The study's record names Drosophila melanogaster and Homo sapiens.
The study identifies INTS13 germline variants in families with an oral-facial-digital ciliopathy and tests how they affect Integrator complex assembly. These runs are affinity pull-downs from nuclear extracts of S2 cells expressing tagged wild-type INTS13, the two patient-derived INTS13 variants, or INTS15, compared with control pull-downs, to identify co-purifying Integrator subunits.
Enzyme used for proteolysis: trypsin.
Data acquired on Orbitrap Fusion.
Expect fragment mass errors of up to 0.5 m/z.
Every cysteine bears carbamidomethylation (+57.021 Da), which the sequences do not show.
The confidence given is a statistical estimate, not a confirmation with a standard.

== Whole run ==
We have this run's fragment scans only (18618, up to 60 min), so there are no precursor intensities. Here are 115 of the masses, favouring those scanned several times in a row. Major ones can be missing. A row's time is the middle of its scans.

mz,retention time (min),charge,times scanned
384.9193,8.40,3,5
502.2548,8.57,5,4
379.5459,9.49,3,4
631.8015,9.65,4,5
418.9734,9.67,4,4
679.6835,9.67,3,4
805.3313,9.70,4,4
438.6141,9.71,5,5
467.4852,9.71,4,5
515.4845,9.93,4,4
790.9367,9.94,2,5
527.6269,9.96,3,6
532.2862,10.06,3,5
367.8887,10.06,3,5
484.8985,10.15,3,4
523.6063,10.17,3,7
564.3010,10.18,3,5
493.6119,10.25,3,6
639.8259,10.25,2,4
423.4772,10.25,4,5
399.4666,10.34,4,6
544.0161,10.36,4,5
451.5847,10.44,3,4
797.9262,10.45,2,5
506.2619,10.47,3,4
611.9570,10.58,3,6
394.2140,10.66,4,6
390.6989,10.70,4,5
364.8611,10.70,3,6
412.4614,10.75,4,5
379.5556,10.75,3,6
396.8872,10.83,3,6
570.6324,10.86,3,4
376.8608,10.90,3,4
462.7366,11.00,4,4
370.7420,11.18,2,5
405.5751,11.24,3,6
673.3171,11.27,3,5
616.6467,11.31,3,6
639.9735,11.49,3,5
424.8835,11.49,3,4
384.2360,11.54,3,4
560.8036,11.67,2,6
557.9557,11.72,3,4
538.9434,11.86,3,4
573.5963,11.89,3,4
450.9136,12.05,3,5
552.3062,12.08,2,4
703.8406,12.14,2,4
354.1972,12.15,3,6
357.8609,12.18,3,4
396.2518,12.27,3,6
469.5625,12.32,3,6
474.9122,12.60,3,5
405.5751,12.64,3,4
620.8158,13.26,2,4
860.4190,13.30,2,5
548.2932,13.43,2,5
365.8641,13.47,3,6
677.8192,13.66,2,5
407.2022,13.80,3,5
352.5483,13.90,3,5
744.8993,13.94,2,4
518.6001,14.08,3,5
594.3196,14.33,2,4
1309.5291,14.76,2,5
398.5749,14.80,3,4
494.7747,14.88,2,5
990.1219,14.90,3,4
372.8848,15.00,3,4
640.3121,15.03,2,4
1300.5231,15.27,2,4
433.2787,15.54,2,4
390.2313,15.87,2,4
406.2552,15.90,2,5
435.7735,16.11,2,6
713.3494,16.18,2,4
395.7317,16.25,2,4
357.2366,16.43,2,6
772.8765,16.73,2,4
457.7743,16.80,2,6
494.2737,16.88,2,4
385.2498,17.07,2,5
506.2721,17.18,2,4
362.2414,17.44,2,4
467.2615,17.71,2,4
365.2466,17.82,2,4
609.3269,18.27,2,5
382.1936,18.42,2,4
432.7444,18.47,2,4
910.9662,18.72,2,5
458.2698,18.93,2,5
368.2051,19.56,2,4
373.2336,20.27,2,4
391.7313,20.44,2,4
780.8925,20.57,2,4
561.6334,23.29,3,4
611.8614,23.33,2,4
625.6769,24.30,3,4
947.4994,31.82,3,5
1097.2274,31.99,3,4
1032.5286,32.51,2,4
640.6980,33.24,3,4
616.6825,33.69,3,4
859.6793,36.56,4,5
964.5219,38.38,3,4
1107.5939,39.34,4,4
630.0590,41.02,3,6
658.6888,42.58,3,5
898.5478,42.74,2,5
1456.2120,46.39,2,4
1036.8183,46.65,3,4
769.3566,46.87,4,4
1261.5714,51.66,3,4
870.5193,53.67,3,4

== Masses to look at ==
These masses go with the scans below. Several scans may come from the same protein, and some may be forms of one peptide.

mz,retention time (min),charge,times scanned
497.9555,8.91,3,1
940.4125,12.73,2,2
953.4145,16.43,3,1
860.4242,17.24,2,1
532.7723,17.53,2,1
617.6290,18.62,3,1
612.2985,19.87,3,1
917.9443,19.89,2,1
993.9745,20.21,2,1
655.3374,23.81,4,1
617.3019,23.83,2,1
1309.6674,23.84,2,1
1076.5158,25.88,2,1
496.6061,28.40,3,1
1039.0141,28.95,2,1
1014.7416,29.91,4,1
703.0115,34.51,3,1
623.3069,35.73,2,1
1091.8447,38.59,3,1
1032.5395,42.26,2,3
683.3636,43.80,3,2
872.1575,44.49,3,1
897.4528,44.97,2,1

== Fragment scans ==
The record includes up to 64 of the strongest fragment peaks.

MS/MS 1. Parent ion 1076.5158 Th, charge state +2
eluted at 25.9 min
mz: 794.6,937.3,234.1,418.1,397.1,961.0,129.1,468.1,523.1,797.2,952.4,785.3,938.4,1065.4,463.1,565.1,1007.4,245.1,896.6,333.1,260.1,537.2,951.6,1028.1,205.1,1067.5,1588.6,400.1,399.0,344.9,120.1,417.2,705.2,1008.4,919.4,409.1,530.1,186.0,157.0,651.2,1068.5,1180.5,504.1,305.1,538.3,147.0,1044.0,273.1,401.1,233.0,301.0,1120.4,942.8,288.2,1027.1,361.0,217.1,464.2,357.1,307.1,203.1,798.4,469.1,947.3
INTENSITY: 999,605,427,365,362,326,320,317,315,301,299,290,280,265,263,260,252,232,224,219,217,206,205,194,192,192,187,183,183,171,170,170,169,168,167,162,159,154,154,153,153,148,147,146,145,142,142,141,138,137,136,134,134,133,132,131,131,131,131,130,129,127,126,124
Best match: TMQGFPFYDKPMQIAYSK
Certainty: confident
Identified fragments: 794.6 = y13 2+, 937.3 = y8, 234.1 = y2, 418.1 = b4, 397.1 = y3, 129.1 = y1-H2O, 468.1 = y4, 938.4 = y8 iso1, 1065.4 = y9, 565.1 = b5, 896.6 = y15 2+, 333.1 = a3, 537.2 = a5, 205.1 = a2, 1067.5 = parent-H2O 2+, 400.1 = b4-H2O, 120.1 = Imm-F, 919.4 = y8-H2O, 1180.5 = y10, 147.0 = y1, 233.0 = b2, 361.0 = b3, 217.1 = y2-NH3, 469.1 = y4 iso1

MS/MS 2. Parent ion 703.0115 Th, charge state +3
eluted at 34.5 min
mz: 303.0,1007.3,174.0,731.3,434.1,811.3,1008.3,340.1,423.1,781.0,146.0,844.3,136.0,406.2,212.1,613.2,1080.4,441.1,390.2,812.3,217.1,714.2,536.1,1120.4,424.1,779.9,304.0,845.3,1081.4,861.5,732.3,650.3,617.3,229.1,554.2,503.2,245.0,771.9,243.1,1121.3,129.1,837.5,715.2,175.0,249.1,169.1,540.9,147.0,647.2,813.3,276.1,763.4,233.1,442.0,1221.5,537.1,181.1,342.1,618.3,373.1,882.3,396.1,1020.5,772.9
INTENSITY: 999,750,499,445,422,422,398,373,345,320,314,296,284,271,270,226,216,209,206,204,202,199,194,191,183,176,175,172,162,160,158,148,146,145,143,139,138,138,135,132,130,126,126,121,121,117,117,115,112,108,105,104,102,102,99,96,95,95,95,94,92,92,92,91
Best match: (ac)-MEMLPNQTIYINNLNEK
Certainty: confident
Identified fragments: 303.0 = b2, 1007.3 = y8, 174.0 = b1, 731.3 = y6, 434.1 = b3, 1008.3 = y8 iso1, 781.0 = y13 2+, 146.0 = a1, 844.3 = y7, 136.0 = Imm-Y, 390.2 = y3, 1120.4 = y9, 845.3 = y7 iso1, 617.3 = y5, 503.2 = y4, 1121.3 = y9 iso1, 129.1 = y1-H2O, 837.5 = y14 2+, 147.0 = y1, 276.1 = y2, 1221.5 = y10, 373.1 = y3-NH3

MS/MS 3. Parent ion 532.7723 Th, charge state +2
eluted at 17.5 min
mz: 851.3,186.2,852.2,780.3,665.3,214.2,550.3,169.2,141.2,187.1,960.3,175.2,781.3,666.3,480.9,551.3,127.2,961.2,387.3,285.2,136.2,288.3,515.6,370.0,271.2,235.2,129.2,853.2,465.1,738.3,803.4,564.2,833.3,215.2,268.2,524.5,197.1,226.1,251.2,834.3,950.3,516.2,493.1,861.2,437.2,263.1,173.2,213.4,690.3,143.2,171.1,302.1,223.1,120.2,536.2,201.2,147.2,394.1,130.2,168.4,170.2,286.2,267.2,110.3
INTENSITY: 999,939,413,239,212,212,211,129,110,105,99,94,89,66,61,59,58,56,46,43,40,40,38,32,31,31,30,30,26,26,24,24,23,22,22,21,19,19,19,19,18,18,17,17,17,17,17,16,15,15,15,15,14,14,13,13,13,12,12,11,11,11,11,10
Best match: NVADDYVIR
Certainty: confident
Identified fragments: 851.3 = y7, 186.2 = a2, 852.2 = y7 iso1, 780.3 = y6, 665.3 = y5, 214.2 = b2, 550.3 = y4, 175.2 = y1, 781.3 = y6 iso1, 666.3 = y5 iso1, 551.3 = y4 iso1, 387.3 = y3, 285.2 = b3, 136.2 = Imm-Y, 288.3 = y2, 271.2 = y2-NH3, 833.3 = y7-H2O, 268.2 = b3-NH3

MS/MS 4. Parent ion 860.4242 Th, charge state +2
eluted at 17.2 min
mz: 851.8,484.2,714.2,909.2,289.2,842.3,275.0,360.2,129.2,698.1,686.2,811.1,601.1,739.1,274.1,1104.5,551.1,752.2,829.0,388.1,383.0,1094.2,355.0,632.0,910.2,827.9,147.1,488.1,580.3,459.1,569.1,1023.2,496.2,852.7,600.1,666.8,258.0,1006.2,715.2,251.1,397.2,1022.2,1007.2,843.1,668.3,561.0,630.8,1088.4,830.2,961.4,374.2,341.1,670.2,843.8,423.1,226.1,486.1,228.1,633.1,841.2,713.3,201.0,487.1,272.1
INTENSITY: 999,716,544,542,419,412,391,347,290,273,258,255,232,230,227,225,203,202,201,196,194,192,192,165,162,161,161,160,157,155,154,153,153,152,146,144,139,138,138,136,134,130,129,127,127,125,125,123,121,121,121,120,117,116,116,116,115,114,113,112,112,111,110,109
Best match: GCGIVEFKDPENVQK
Certainty: confident
Identified fragments: 714.2 = y6, 275.0 = b3 or y2, 360.2 = a4, 1104.5 = y9, 388.1 = b4, 147.1 = y1, 488.1 = y4, 459.1 = a5, 600.1 = y5-NH3, 666.8 = y11 2+, 1006.2 = b9, 715.2 = y6 iso1, 374.2 = y3

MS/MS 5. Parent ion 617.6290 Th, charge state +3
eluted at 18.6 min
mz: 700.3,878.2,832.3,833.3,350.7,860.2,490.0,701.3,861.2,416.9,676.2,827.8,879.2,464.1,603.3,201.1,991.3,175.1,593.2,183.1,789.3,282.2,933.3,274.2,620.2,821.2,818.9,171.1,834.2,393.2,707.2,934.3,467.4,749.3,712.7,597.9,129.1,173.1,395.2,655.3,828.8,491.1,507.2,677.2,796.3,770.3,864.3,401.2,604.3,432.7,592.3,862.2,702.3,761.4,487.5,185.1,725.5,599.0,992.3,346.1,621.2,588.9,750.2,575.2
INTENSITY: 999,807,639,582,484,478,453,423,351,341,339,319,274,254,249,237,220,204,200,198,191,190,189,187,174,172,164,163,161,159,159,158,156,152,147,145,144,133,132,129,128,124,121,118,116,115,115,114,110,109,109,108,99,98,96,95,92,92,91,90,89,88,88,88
Best match: M(ox)KGDLDLAIGNNESAMR
Certainty: confident
Identified fragments: 878.2 = y8, 860.2 = b8, 676.2 = b6, 879.2 = y8 iso1, 464.1 = y4, 175.1 = y1, 593.2 = y5, 789.3 = b7, 821.2 = y7, 707.2 = y6, 395.2 = b7 2+, 677.2 = b6 iso1

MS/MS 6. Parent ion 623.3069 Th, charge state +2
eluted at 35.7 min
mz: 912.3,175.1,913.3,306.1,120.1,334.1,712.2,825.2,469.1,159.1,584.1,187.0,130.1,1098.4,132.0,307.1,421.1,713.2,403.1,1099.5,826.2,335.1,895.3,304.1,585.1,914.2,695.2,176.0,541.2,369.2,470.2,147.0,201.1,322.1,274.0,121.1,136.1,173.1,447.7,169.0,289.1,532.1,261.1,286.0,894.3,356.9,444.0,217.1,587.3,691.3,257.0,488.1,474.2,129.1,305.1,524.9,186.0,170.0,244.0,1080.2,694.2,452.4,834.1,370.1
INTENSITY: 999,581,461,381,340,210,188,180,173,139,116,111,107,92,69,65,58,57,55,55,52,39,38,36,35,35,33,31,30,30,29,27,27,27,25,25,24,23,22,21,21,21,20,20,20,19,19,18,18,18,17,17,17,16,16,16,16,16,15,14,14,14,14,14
Best match: FWSLQDFFR
Certainty: confident
Identified fragments: 912.3 = y7, 175.1 = y1, 913.3 = y7 iso1, 306.1 = a2, 334.1 = b2, 712.2 = y5, 825.2 = y6, 469.1 = y3, 159.1 = Imm-W, 584.1 = y4, 1098.4 = y8, 421.1 = b3, 713.2 = y5 iso1, 403.1 = b3-H2O, 1099.5 = y8 iso1, 826.2 = y6 iso1, 895.3 = y7-NH3, 304.1 = y2-H2O, 585.1 = y4 iso1, 695.2 = y5-NH3, 470.2 = y3 iso1, 322.1 = y2, 894.3 = y7-H2O

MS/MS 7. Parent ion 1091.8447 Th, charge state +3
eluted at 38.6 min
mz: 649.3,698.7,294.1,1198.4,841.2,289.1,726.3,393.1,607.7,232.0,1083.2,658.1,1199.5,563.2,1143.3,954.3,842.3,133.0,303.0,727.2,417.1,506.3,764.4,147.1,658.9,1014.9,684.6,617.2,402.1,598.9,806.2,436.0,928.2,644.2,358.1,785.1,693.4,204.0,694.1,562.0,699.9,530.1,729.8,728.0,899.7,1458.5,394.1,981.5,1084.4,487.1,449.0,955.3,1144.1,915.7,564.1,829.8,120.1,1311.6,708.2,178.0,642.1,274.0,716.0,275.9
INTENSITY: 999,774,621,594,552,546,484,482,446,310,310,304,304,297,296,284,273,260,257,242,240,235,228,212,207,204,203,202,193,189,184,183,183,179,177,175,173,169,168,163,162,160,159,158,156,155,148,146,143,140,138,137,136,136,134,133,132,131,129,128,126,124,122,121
Best match: CAANLGCHMQATVLCQFLDEIDYGIVFK
Certainty: confident
Identified fragments: 294.1 = y2, 1198.4 = y10, 841.2 = y7, 726.3 = y6, 393.1 = y3, 607.7 = b11 2+, 232.0 = b2, 1083.2 = y9, 658.1 = b12 2+, 1199.5 = y10 iso1, 563.2 = y5, 1143.3 = b10, 954.3 = y8, 842.3 = y7 iso1, 133.0 = a1, 303.0 = b3, 727.2 = y6 iso1, 417.1 = b4, 506.3 = y4, 764.4 = b14 2+, 147.1 = y1, 1014.9 = y26 3+, 204.0 = a2, 530.1 = b5, 729.8 = y12 2+, 1458.5 = y12, 394.1 = y3 iso1, 1084.4 = y9 iso1, 955.3 = y8 iso1, 1144.1 = b10 iso1, 915.7 = y23 3+, 564.1 = y5 iso1, 120.1 = Imm-F, 1311.6 = y11, 708.2 = y6-H2O or b13 2+

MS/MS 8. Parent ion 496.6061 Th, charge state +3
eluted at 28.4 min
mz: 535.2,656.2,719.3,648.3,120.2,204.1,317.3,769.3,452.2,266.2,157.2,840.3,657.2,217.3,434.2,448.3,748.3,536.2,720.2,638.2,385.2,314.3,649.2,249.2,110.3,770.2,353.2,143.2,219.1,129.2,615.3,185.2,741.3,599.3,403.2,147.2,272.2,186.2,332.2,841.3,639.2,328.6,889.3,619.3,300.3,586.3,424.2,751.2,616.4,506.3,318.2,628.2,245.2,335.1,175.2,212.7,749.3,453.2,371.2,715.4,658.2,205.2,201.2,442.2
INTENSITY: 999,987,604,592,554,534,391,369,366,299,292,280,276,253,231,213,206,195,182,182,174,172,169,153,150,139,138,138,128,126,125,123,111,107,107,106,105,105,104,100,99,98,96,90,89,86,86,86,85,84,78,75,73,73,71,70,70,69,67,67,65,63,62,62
Best match: HQSVFGLAISMIGK
Certainty: confident
Identified fragments: 535.2 = y5, 656.2 = b6, 719.3 = y7, 648.3 = y6, 120.2 = Imm-F, 204.1 = y2, 317.3 = y3, 769.3 = b7, 452.2 = b4, 266.2 = b2, 840.3 = b8, 657.2 = b6 iso1, 434.2 = b4-H2O, 448.3 = y4, 536.2 = y5 iso1, 720.2 = y7 iso1, 638.2 = b6-H2O, 385.2 = b7 2+, 649.2 = y6 iso1, 770.2 = b7 iso1, 353.2 = b3, 599.3 = b5, 147.2 = y1, 841.3 = b8 iso1, 639.2 = b6-H2O iso1, 328.6 = b6 2+, 889.3 = y9, 300.3 = b5 2+, 586.3 = b11 2+, 424.2 = a4, 628.2 = a6, 335.1 = b3-H2O, 453.2 = b4 iso1

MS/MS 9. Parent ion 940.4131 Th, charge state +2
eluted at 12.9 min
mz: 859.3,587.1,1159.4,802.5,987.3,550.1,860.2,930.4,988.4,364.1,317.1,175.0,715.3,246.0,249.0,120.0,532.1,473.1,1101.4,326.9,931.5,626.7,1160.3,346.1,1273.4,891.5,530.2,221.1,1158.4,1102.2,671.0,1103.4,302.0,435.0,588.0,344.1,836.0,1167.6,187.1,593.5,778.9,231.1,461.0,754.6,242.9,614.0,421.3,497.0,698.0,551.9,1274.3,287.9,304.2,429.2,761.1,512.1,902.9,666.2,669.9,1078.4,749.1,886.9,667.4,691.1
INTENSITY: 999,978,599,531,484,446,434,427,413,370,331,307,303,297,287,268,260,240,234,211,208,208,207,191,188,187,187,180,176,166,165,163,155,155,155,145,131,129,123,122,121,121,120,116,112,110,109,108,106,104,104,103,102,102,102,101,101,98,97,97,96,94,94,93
Best match: FTDADGNGN(deam)GAGSQGGGVAAR
Certainty: tentative
Competing matches: FTDADGN(deam)GNGAGSQGGGVAAR (doubtful)
Localization is not certain.
Identified fragments for the first candidate: 859.3 = y10, 587.1 = y7, 1159.4 = y14, 802.5 = y9, 987.3 = y12, 550.1 = b5, 860.2 = y10 iso1, 930.4 = y11, 364.1 = b3, 317.1 = y3, 175.0 = y1, 715.3 = y8, 246.0 = y2, 249.0 = b2, 532.1 = b5-H2O, 473.1 = y5, 1160.3 = y14 iso1, 346.1 = b3-H2O, 1273.4 = y15, 530.2 = y6, 221.1 = a2, 435.0 = b4, 588.0 = y7 iso1, 551.9 = y13 2+, 1274.3 = y15 iso1, 761.1 = b8-NH3

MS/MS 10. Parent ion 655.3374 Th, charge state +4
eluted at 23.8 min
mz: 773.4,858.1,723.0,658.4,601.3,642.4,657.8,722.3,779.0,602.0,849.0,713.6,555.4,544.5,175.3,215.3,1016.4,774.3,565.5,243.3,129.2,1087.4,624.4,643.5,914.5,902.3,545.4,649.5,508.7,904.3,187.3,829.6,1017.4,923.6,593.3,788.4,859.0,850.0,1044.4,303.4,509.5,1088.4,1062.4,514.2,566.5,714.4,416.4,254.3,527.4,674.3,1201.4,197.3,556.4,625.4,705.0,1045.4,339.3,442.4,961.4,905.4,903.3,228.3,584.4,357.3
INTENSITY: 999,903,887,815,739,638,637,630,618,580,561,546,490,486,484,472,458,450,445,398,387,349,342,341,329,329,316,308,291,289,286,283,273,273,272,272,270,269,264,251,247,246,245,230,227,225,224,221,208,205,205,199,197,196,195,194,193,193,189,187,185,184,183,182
Best match: KLEAISMMGTLELNANNNEEIKR
Certainty: confident
Identified fragments: 773.4 = b7, 858.1 = y15 2+, 601.3 = y10 2+, 642.4 = b6, 657.8 = y11 2+, 722.3 = y12 2+, 779.0 = y13 2+, 555.4 = b5, 544.5 = y9 2+, 175.3 = y1, 1016.4 = y8, 774.3 = b7 iso1, 1087.4 = y9, 624.4 = b6-H2O, 643.5 = b6 iso1, 902.3 = y7, 508.7 = y8 2+, 904.3 = b8, 829.6 = y14 2+, 1017.4 = y8 iso1, 923.6 = y16 2+, 788.4 = y6, 1044.4 = b10-H2O, 303.4 = y2, 1088.4 = y9 iso1, 1062.4 = b10, 416.4 = y3, 527.4 = y4-H2O or a5, 674.3 = y5, 1201.4 = y10, 556.4 = b5 iso1, 1045.4 = b10-H2O iso1, 442.4 = b4, 961.4 = b9, 905.4 = b8 iso1, 903.3 = y7 iso1

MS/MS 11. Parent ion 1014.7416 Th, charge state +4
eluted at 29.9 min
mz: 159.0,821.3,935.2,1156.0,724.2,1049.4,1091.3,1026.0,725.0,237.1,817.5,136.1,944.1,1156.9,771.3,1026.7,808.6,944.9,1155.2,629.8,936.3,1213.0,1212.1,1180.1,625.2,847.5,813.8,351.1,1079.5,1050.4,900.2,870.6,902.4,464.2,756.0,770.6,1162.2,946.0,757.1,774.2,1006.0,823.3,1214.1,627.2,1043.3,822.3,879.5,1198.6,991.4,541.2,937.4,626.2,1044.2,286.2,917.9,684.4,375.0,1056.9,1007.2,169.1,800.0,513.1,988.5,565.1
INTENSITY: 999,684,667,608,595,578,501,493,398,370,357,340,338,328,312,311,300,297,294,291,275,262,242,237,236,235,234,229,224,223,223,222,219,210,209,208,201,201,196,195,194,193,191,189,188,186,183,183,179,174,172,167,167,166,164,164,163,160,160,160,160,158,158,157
Best match: VHNILKDDPNHDLSCEYMQLWPTSINNPVSYSLR
Certainty: confident
Identified fragments: 159.0 = Imm-W, 821.3 = y7, 935.2 = y8 or b8, 1156.0 = b19 2+, 724.2 = y6, 1049.4 = y9, 1091.3 = b18 2+, 1026.0 = b17 2+, 237.1 = b2, 817.5 = y14 2+, 136.1 = Imm-Y, 808.6 = b20 3+, 1212.1 = b20 2+, 625.2 = y5, 351.1 = b3, 1050.4 = y9 iso1, 464.2 = b4, 822.3 = y7 iso1, 375.0 = y3, 800.0 = b14 2+

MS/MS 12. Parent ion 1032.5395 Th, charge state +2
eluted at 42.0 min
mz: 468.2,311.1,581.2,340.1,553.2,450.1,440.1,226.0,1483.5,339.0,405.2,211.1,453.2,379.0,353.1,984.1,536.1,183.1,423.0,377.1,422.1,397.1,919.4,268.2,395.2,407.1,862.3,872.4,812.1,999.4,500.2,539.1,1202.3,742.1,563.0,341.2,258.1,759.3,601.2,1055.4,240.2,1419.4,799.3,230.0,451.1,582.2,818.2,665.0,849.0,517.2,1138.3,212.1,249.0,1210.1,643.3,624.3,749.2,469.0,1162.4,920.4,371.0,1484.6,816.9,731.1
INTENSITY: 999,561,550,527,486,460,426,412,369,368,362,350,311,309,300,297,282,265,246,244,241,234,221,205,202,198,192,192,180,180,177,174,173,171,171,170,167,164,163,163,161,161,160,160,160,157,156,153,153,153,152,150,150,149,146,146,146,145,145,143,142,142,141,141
Best match: AGPLELPLAFAATFIEM(ox)EK
Certainty: confident
Identified fragments: 468.2 = b5, 311.1 = a4, 581.2 = b6, 553.2 = a6, 450.1 = b5-H2O, 226.0 = b3, 1483.5 = y13, 339.0 = b4, 423.0 = y3, 862.3 = b9, 812.1 = y6, 1202.3 = y10, 258.1 = y2-H2O, 1055.4 = y9, 451.1 = b5-H2O iso1, 582.2 = b6 iso1, 469.0 = b5 iso1, 1484.6 = y13 iso1

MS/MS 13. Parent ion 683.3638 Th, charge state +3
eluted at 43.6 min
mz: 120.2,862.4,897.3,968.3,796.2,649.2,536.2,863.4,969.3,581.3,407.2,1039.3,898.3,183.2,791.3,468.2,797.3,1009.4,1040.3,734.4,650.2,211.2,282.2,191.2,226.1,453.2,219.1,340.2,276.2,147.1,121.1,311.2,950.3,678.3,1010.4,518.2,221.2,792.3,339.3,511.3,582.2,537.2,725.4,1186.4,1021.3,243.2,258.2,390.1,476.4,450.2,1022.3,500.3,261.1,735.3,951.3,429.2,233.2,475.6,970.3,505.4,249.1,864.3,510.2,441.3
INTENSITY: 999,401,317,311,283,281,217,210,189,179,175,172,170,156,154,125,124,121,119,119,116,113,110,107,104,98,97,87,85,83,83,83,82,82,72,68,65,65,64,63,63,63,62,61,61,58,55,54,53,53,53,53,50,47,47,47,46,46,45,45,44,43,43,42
Relative to scan 12, the neutral mass is about 15.99 Da lighter. Shared peaks include scan 12's b3, b5, b6 and b9. Shifted by that mass: that scan's y3 to 407.2, y6 to 796.2, y9 to 1039.3, y10 to 1186.4.
Best match: AGPLELPLAFAATFIEMEK
Certainty: confident
Identified fragments: 120.2 = Imm-F, 862.4 = b9, 897.3 = y7, 968.3 = y8, 796.2 = y6, 649.2 = y5, 536.2 = y4, 863.4 = b9 iso1, 969.3 = y8 iso1, 581.3 = b6, 407.2 = y3, 1039.3 = y9, 898.3 = y7 iso1, 791.3 = b8, 468.2 = b5, 797.3 = y6 iso1, 1009.4 = b10, 1040.3 = y9 iso1, 734.4 = y13 2+, 650.2 = y5 iso1, 226.1 = b3, 276.2 = y2, 147.1 = y1, 950.3 = y8-H2O, 678.3 = b7, 1010.4 = b10 iso1, 518.2 = y4-H2O, 792.3 = b8 iso1, 511.3 = y9-H2O 2+, 582.2 = b6 iso1, 537.2 = y4 iso1, 725.4 = y13-H2O 2+, 1186.4 = y10, 258.2 = y2-H2O, 390.1 = y3-NH3, 450.2 = b5-H2O, 951.3 = y8-H2O iso1, 505.4 = b10 2+

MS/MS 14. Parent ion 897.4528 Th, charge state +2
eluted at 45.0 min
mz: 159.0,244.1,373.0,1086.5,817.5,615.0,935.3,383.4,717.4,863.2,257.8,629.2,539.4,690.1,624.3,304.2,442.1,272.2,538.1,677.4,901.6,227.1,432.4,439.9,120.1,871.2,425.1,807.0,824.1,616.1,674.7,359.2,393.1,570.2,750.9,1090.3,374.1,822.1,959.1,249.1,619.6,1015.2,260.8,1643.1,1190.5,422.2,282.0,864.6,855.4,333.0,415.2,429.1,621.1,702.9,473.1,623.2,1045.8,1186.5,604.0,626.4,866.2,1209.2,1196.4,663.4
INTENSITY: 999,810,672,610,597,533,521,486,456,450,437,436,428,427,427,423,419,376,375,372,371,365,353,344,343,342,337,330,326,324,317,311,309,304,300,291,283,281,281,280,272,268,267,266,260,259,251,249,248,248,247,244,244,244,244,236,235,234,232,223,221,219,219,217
Best match: DAWELMLSMFLNVPK
Certainty: confident
Identified fragments: 244.1 = y2, 373.0 = b3, 615.0 = b5, 935.3 = y8, 717.4 = y6, 120.1 = Imm-F, 425.1 = y7 2+, 570.2 = y5, 1196.4 = a10

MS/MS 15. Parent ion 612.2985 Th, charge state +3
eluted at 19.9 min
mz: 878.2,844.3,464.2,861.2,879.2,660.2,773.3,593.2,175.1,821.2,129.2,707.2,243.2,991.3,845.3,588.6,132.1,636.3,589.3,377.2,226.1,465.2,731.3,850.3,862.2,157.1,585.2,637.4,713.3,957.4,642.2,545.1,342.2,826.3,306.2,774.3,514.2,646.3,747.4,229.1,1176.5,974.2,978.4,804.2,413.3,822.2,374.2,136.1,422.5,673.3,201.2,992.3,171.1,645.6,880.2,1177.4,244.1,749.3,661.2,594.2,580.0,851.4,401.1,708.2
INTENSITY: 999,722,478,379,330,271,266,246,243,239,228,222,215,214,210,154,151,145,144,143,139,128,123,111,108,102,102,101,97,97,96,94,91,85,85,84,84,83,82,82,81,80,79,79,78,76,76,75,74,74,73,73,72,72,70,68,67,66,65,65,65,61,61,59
Against scan 5, the neutral mass is about 15.99 Da lighter. The peaks in common include that scan's y1, y4, y5, y6, y7 and y8. Moved by the same mass: that scan's b6 to 660.2, b7 to 773.3, b8 to 844.3.
Best match: MKGDLDLAIGNNESAMR
Certainty: confident
Identified fragments: 878.2 = y8, 844.3 = b8, 464.2 = y4, 861.2 = y8-NH3, 879.2 = y8 iso1, 660.2 = b6, 773.3 = b7, 593.2 = y5, 175.1 = y1, 821.2 = y7, 707.2 = y6, 991.3 = y9, 845.3 = b8 iso1, 588.6 = y11 2+, 377.2 = y3, 465.2 = y4 iso1, 862.2 = y8-NH3 iso1, 957.4 = b9, 642.2 = b6-H2O, 545.1 = b5, 826.3 = b8-H2O, 306.2 = y2, 774.3 = b7 iso1, 646.3 = y12 2+, 804.2 = y7-NH3, 822.2 = y7 iso1, 422.5 = b8 2+, 992.3 = y9 iso1, 661.2 = b6 iso1, 594.2 = y5 iso1, 708.2 = y6 iso1

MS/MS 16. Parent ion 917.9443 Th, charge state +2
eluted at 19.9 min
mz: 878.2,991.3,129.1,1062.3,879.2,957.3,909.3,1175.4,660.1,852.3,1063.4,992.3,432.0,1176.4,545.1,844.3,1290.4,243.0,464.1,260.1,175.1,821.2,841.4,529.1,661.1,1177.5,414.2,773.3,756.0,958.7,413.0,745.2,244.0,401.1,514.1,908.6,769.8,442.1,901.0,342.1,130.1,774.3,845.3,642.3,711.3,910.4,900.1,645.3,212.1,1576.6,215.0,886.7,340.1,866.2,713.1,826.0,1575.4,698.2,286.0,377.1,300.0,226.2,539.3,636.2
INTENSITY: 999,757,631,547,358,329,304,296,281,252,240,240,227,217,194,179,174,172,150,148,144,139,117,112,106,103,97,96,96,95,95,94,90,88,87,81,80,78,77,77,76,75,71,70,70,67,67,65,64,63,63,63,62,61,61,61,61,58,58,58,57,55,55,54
The same neutral mass as scan 15, in a different charge state and at about the same time. Shared peaks include scan 15's b8, b9, y1, y3, y4, y7, y8 and y9.
Best match: MKGDLDLAIGNNESAMR
Certainty: confident
Identified fragments: 878.2 = y8, 991.3 = y9, 1062.3 = y10, 879.2 = y8 iso1, 957.3 = b9, 1175.4 = y11, 660.1 = b6, 852.3 = y16 2+, 1063.4 = y10 iso1, 992.3 = y9 iso1, 432.0 = b4, 1176.4 = y11 iso1, 545.1 = b5, 844.3 = b8, 1290.4 = y12, 243.0 = b2-NH3, 464.1 = y4, 260.1 = b2, 175.1 = y1, 821.2 = y7, 661.1 = b6 iso1, 773.3 = b7, 745.2 = a7, 908.6 = parent-H2O 2+, 845.3 = b8 iso1, 642.3 = b6-H2O, 1576.6 = y15 iso1, 1575.4 = y15, 377.1 = y3, 300.0 = b3-NH3

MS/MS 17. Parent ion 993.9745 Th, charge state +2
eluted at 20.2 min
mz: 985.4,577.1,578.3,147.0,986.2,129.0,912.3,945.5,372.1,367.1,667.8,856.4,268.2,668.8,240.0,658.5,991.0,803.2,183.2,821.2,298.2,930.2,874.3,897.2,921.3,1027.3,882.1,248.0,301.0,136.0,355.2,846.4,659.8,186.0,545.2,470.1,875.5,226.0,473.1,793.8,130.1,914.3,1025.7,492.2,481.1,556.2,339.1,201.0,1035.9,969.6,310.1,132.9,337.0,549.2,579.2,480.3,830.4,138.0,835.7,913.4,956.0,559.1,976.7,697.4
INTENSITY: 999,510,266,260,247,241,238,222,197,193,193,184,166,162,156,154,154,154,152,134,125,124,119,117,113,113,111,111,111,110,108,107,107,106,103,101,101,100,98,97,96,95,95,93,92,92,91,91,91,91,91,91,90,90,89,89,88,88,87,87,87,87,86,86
Best match: QFCTGEYRPDGVPIGYK
Certainty: confident
Identified fragments: 985.4 = parent-H2O 2+, 577.1 = y5, 147.0 = y1, 129.0 = y1-H2O, 945.5 = y9, 367.1 = y3, 856.4 = y15 2+, 248.0 = a2, 136.0 = Imm-Y, 310.1 = y2, 480.3 = y4

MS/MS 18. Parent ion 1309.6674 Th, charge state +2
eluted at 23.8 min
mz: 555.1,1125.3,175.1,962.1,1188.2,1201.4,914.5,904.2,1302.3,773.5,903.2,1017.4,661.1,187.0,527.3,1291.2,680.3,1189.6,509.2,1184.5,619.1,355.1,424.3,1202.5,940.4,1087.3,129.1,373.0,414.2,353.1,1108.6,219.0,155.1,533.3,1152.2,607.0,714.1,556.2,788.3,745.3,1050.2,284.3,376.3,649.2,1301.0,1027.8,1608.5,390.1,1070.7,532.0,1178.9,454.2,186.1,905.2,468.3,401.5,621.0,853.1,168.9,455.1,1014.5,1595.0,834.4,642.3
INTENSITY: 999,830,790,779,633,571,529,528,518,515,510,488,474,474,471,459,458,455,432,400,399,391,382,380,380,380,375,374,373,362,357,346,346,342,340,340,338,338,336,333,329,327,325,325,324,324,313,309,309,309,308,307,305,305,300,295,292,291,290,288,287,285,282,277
The same neutral mass as scan 10, at another charge and at about the same time. The peaks in common include scan 10's b5, b6, b7, b8, y1, y6, y9 and y10.
Best match: KLEAISMMGTLELNANNNEEIKR
Certainty: fairly confident
Identified fragments: 555.1 = b5, 175.1 = y1, 1201.4 = y10, 904.2 = b8, 773.5 = b7, 1202.5 = y10 iso1, 1087.3 = y9, 353.1 = b3-H2O, 556.2 = b5 iso1, 788.3 = y6, 905.2 = b8 iso1, 642.3 = b6

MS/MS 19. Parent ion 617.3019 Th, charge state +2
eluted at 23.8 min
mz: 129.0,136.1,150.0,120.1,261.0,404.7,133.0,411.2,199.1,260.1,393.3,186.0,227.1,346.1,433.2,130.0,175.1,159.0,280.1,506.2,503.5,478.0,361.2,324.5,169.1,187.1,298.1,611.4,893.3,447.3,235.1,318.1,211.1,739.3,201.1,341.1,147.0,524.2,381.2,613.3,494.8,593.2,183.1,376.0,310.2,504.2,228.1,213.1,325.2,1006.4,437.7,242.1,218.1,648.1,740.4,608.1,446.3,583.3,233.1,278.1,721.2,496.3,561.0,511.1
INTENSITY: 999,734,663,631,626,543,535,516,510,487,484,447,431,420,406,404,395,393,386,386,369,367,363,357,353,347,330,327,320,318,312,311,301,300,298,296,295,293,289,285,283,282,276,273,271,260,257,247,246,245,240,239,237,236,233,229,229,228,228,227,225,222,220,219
Best match: LPVTISQCGQM
Certainty: confident
Identified fragments: 150.0 = y1, 411.2 = b4, 260.1 = y2-H2O, 393.3 = b4-H2O, 611.4 = b6, 211.1 = b2, 739.3 = b7, 524.2 = b5, 593.2 = b6-H2O, 183.1 = a2, 310.2 = b3, 1006.4 = y9-NH3, 608.1 = parent-H2O 2+, 278.1 = y2

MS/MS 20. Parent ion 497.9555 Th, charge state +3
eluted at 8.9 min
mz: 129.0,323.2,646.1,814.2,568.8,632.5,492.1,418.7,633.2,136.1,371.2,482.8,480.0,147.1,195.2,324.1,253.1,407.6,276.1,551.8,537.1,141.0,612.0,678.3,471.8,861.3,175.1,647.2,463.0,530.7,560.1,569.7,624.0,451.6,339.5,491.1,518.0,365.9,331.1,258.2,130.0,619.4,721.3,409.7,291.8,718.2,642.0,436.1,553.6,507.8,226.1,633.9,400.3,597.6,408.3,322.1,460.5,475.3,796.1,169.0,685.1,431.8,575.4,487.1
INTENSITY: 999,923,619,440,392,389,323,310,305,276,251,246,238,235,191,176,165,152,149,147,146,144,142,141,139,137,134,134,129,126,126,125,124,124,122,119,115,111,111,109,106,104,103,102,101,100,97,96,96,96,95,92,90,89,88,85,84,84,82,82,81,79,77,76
Best match: KVKPPKPAPGTDEK
Certainty: confident
Identified fragments: 129.0 = y1-H2O, 646.1 = y6, 814.2 = y8, 568.8 = y11 2+, 632.5 = y12 2+, 492.1 = y4, 147.1 = y1, 407.6 = y8 2+, 276.1 = y2, 551.8 = b11 2+, 678.3 = b6, 471.8 = y9 2+, 647.2 = y6 iso1

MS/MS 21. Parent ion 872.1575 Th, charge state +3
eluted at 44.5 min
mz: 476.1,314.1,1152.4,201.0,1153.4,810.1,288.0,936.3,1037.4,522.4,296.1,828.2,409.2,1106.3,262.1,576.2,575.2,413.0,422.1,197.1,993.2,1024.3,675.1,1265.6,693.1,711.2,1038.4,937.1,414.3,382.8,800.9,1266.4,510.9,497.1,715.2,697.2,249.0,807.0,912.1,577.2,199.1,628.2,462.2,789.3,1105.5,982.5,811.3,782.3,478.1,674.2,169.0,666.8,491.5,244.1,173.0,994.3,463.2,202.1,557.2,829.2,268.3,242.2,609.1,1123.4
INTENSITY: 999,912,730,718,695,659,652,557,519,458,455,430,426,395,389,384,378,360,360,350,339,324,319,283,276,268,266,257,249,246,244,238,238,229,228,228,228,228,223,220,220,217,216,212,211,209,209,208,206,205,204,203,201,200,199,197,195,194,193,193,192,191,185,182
Best match: AEIVSNTIPVVLLIDTFDVVTLDK
Certainty: confident
Identified fragments: 476.1 = y4, 314.1 = b3, 1152.4 = y10, 201.0 = b2, 288.0 = y5 2+, 936.3 = y8, 1037.4 = y9, 828.2 = b8, 262.1 = y2, 575.2 = y5, 413.0 = b4, 1024.3 = b10, 675.1 = b13 2+, 1265.6 = y11, 1038.4 = y9 iso1, 937.1 = y8 iso1, 715.2 = b7, 697.2 = b7-H2O, 789.3 = y7, 1105.5 = b11-H2O, 674.2 = y6, 173.0 = a2, 557.2 = y5-H2O, 829.2 = b8 iso1, 1123.4 = b11

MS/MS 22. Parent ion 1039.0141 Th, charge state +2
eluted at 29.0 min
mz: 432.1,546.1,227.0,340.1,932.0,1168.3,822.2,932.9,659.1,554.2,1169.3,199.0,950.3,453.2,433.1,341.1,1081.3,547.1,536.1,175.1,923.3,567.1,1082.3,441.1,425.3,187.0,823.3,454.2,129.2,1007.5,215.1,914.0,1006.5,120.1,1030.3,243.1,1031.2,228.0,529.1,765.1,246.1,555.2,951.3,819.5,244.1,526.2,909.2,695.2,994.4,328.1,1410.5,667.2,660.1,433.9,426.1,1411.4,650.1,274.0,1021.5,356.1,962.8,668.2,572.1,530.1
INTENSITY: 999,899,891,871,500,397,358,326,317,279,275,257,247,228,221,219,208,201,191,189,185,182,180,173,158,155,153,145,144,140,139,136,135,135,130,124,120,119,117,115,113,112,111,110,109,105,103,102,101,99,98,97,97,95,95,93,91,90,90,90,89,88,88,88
Best match: LTPELINQSMQYINPCR
Certainty: confident
Identified fragments: 432.1 = y3, 546.1 = y4, 932.0 = y15 2+, 1168.3 = y9, 822.2 = y6, 659.1 = y5, 554.2 = b5, 1169.3 = y9 iso1, 950.3 = y7, 433.1 = y3 iso1, 1081.3 = y8, 547.1 = y4 iso1, 536.1 = b5-H2O, 175.1 = y1, 1082.3 = y8 iso1, 441.1 = b4, 187.0 = a2, 823.3 = y6 iso1, 215.1 = b2, 529.1 = y4-NH3, 555.2 = b5 iso1, 951.3 = y7 iso1, 526.2 = a5, 909.2 = b8, 1410.5 = y11, 667.2 = b6, 660.1 = y5 iso1, 1411.4 = y11 iso1

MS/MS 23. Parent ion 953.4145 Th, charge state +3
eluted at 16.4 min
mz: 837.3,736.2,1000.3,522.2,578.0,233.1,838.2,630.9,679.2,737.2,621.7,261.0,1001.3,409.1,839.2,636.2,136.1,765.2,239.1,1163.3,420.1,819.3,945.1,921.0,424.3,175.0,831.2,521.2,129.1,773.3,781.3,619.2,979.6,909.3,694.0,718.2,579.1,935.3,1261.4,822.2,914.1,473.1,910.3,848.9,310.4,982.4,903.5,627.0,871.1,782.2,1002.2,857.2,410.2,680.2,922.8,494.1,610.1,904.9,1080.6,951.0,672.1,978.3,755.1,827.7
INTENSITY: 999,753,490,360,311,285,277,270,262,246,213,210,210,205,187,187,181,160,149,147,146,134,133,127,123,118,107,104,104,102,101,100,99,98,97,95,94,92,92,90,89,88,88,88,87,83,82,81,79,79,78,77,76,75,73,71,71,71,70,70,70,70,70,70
Best match: HTAVLNEGSSQEDDDPYYTGTGTGSTR
Certainty: confident
Identified fragments: 837.3 = y9, 736.2 = y8, 1000.3 = y10, 522.2 = b5, 578.0 = y6, 838.2 = y9 iso1, 630.9 = y12 2+, 679.2 = y7, 737.2 = y8 iso1, 261.0 = y5 2+, 1001.3 = y10 iso1, 409.1 = b4, 636.2 = b6, 136.1 = Imm-Y, 765.2 = b7, 239.1 = b2, 1163.3 = y11, 420.1 = y4, 819.3 = y9-H2O, 175.0 = y1, 521.2 = y5, 619.2 = b6-NH3, 909.3 = b9, 718.2 = y8-H2O, 579.1 = y6 iso1, 822.2 = b8, 982.4 = y10-H2O, 410.2 = b4 iso1, 680.2 = y7 iso1, 922.8 = y17-H2O 2+, 494.1 = a5, 978.3 = b10-H2O

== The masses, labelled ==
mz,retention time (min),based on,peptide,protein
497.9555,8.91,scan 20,KVKPPKPAPGTDEK,snf
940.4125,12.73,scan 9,FTDADGNGN(deam)GAGSQGGGVAAR (site uncertain),rump
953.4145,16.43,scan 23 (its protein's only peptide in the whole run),HTAVLNEGSSQEDDDPYYTGTGTGSTR,alc (rests on one peptide)
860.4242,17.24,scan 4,GCGIVEFKDPENVQK,rump
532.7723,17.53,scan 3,NVADDYVIR,IntS8
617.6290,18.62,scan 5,M(ox)KGDLDLAIGNNESAMR,IntS8
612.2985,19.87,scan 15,MKGDLDLAIGNNESAMR,IntS8
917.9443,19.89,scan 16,MKGDLDLAIGNNESAMR,IntS8
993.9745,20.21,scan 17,QFCTGEYRPDGVPIGYK,Peptidyl-prolyl cis-trans isomerase (Q4V5H1)
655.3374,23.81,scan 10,KLEAISMMGTLELNANNNEEIKR,IntS8
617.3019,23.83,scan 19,LPVTISQCGQM,Peptidyl-prolyl cis-trans isomerase (Q4V5H1)
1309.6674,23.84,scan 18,KLEAISMMGTLELNANNNEEIKR,IntS8
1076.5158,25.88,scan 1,TMQGFPFYDKPMQIAYSK,snf
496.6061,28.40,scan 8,HQSVFGLAISMIGK,IntS8
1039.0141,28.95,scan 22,LTPELINQSMQYINPCR,U2A
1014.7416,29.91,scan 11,VHNILKDDPNHDLSCEYMQLWPTSINNPVSYSLR,IntS8
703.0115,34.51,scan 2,(ac)-MEMLPNQTIYINNLNEK,snf
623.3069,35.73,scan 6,FWSLQDFFR,Hpr1
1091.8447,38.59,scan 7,CAANLGCHMQATVLCQFLDEIDYGIVFK,IntS8
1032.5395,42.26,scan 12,AGPLELPLAFAATFIEM(ox)EK,IntS8
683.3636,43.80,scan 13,AGPLELPLAFAATFIEMEK,IntS8
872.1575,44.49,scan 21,AEIVSNTIPVVLLIDTFDVVTLDK,Hpr1
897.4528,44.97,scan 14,DAWELMLSMFLNVPK,IntS8

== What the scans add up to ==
- Scans 1, 2 and 20: 3 peptides of U1 small nuclear ribonucleoprotein A (snf, P43332). These scans cover residues 1-17, 68-85 and 104-117 of its 216 residues.
- Scans 3, 5, 7, 8, 10, 11, 12, 13, 14, 15, 16 and 18: 8 peptides of Integrator complex subunit 8 (IntS8, A1ZAK1). These scans cover residues 711-729, 739-753, 774-821, 847-863, 883-891, 896-923 and 965-987 of its 1007 residues.
- Scans 4 and 9: 2 peptides of FI21236p1 (rump, Q9VHC7). These scans cover residues 28-48 and 99-113 of its 632 residues.
- Scans 6 and 21: 2 peptides of Hpr1 (Hpr1, Q9VNI8). These scans cover residues 92-115 and 230-238 of its 701 residues.
- Scans 17 and 19: 2 peptides of Peptidyl-prolyl cis-trans isomerase (Dmel\CG17266, Q4V5H1). These scans cover residues 51-67 and 173-183 of its 183 residues.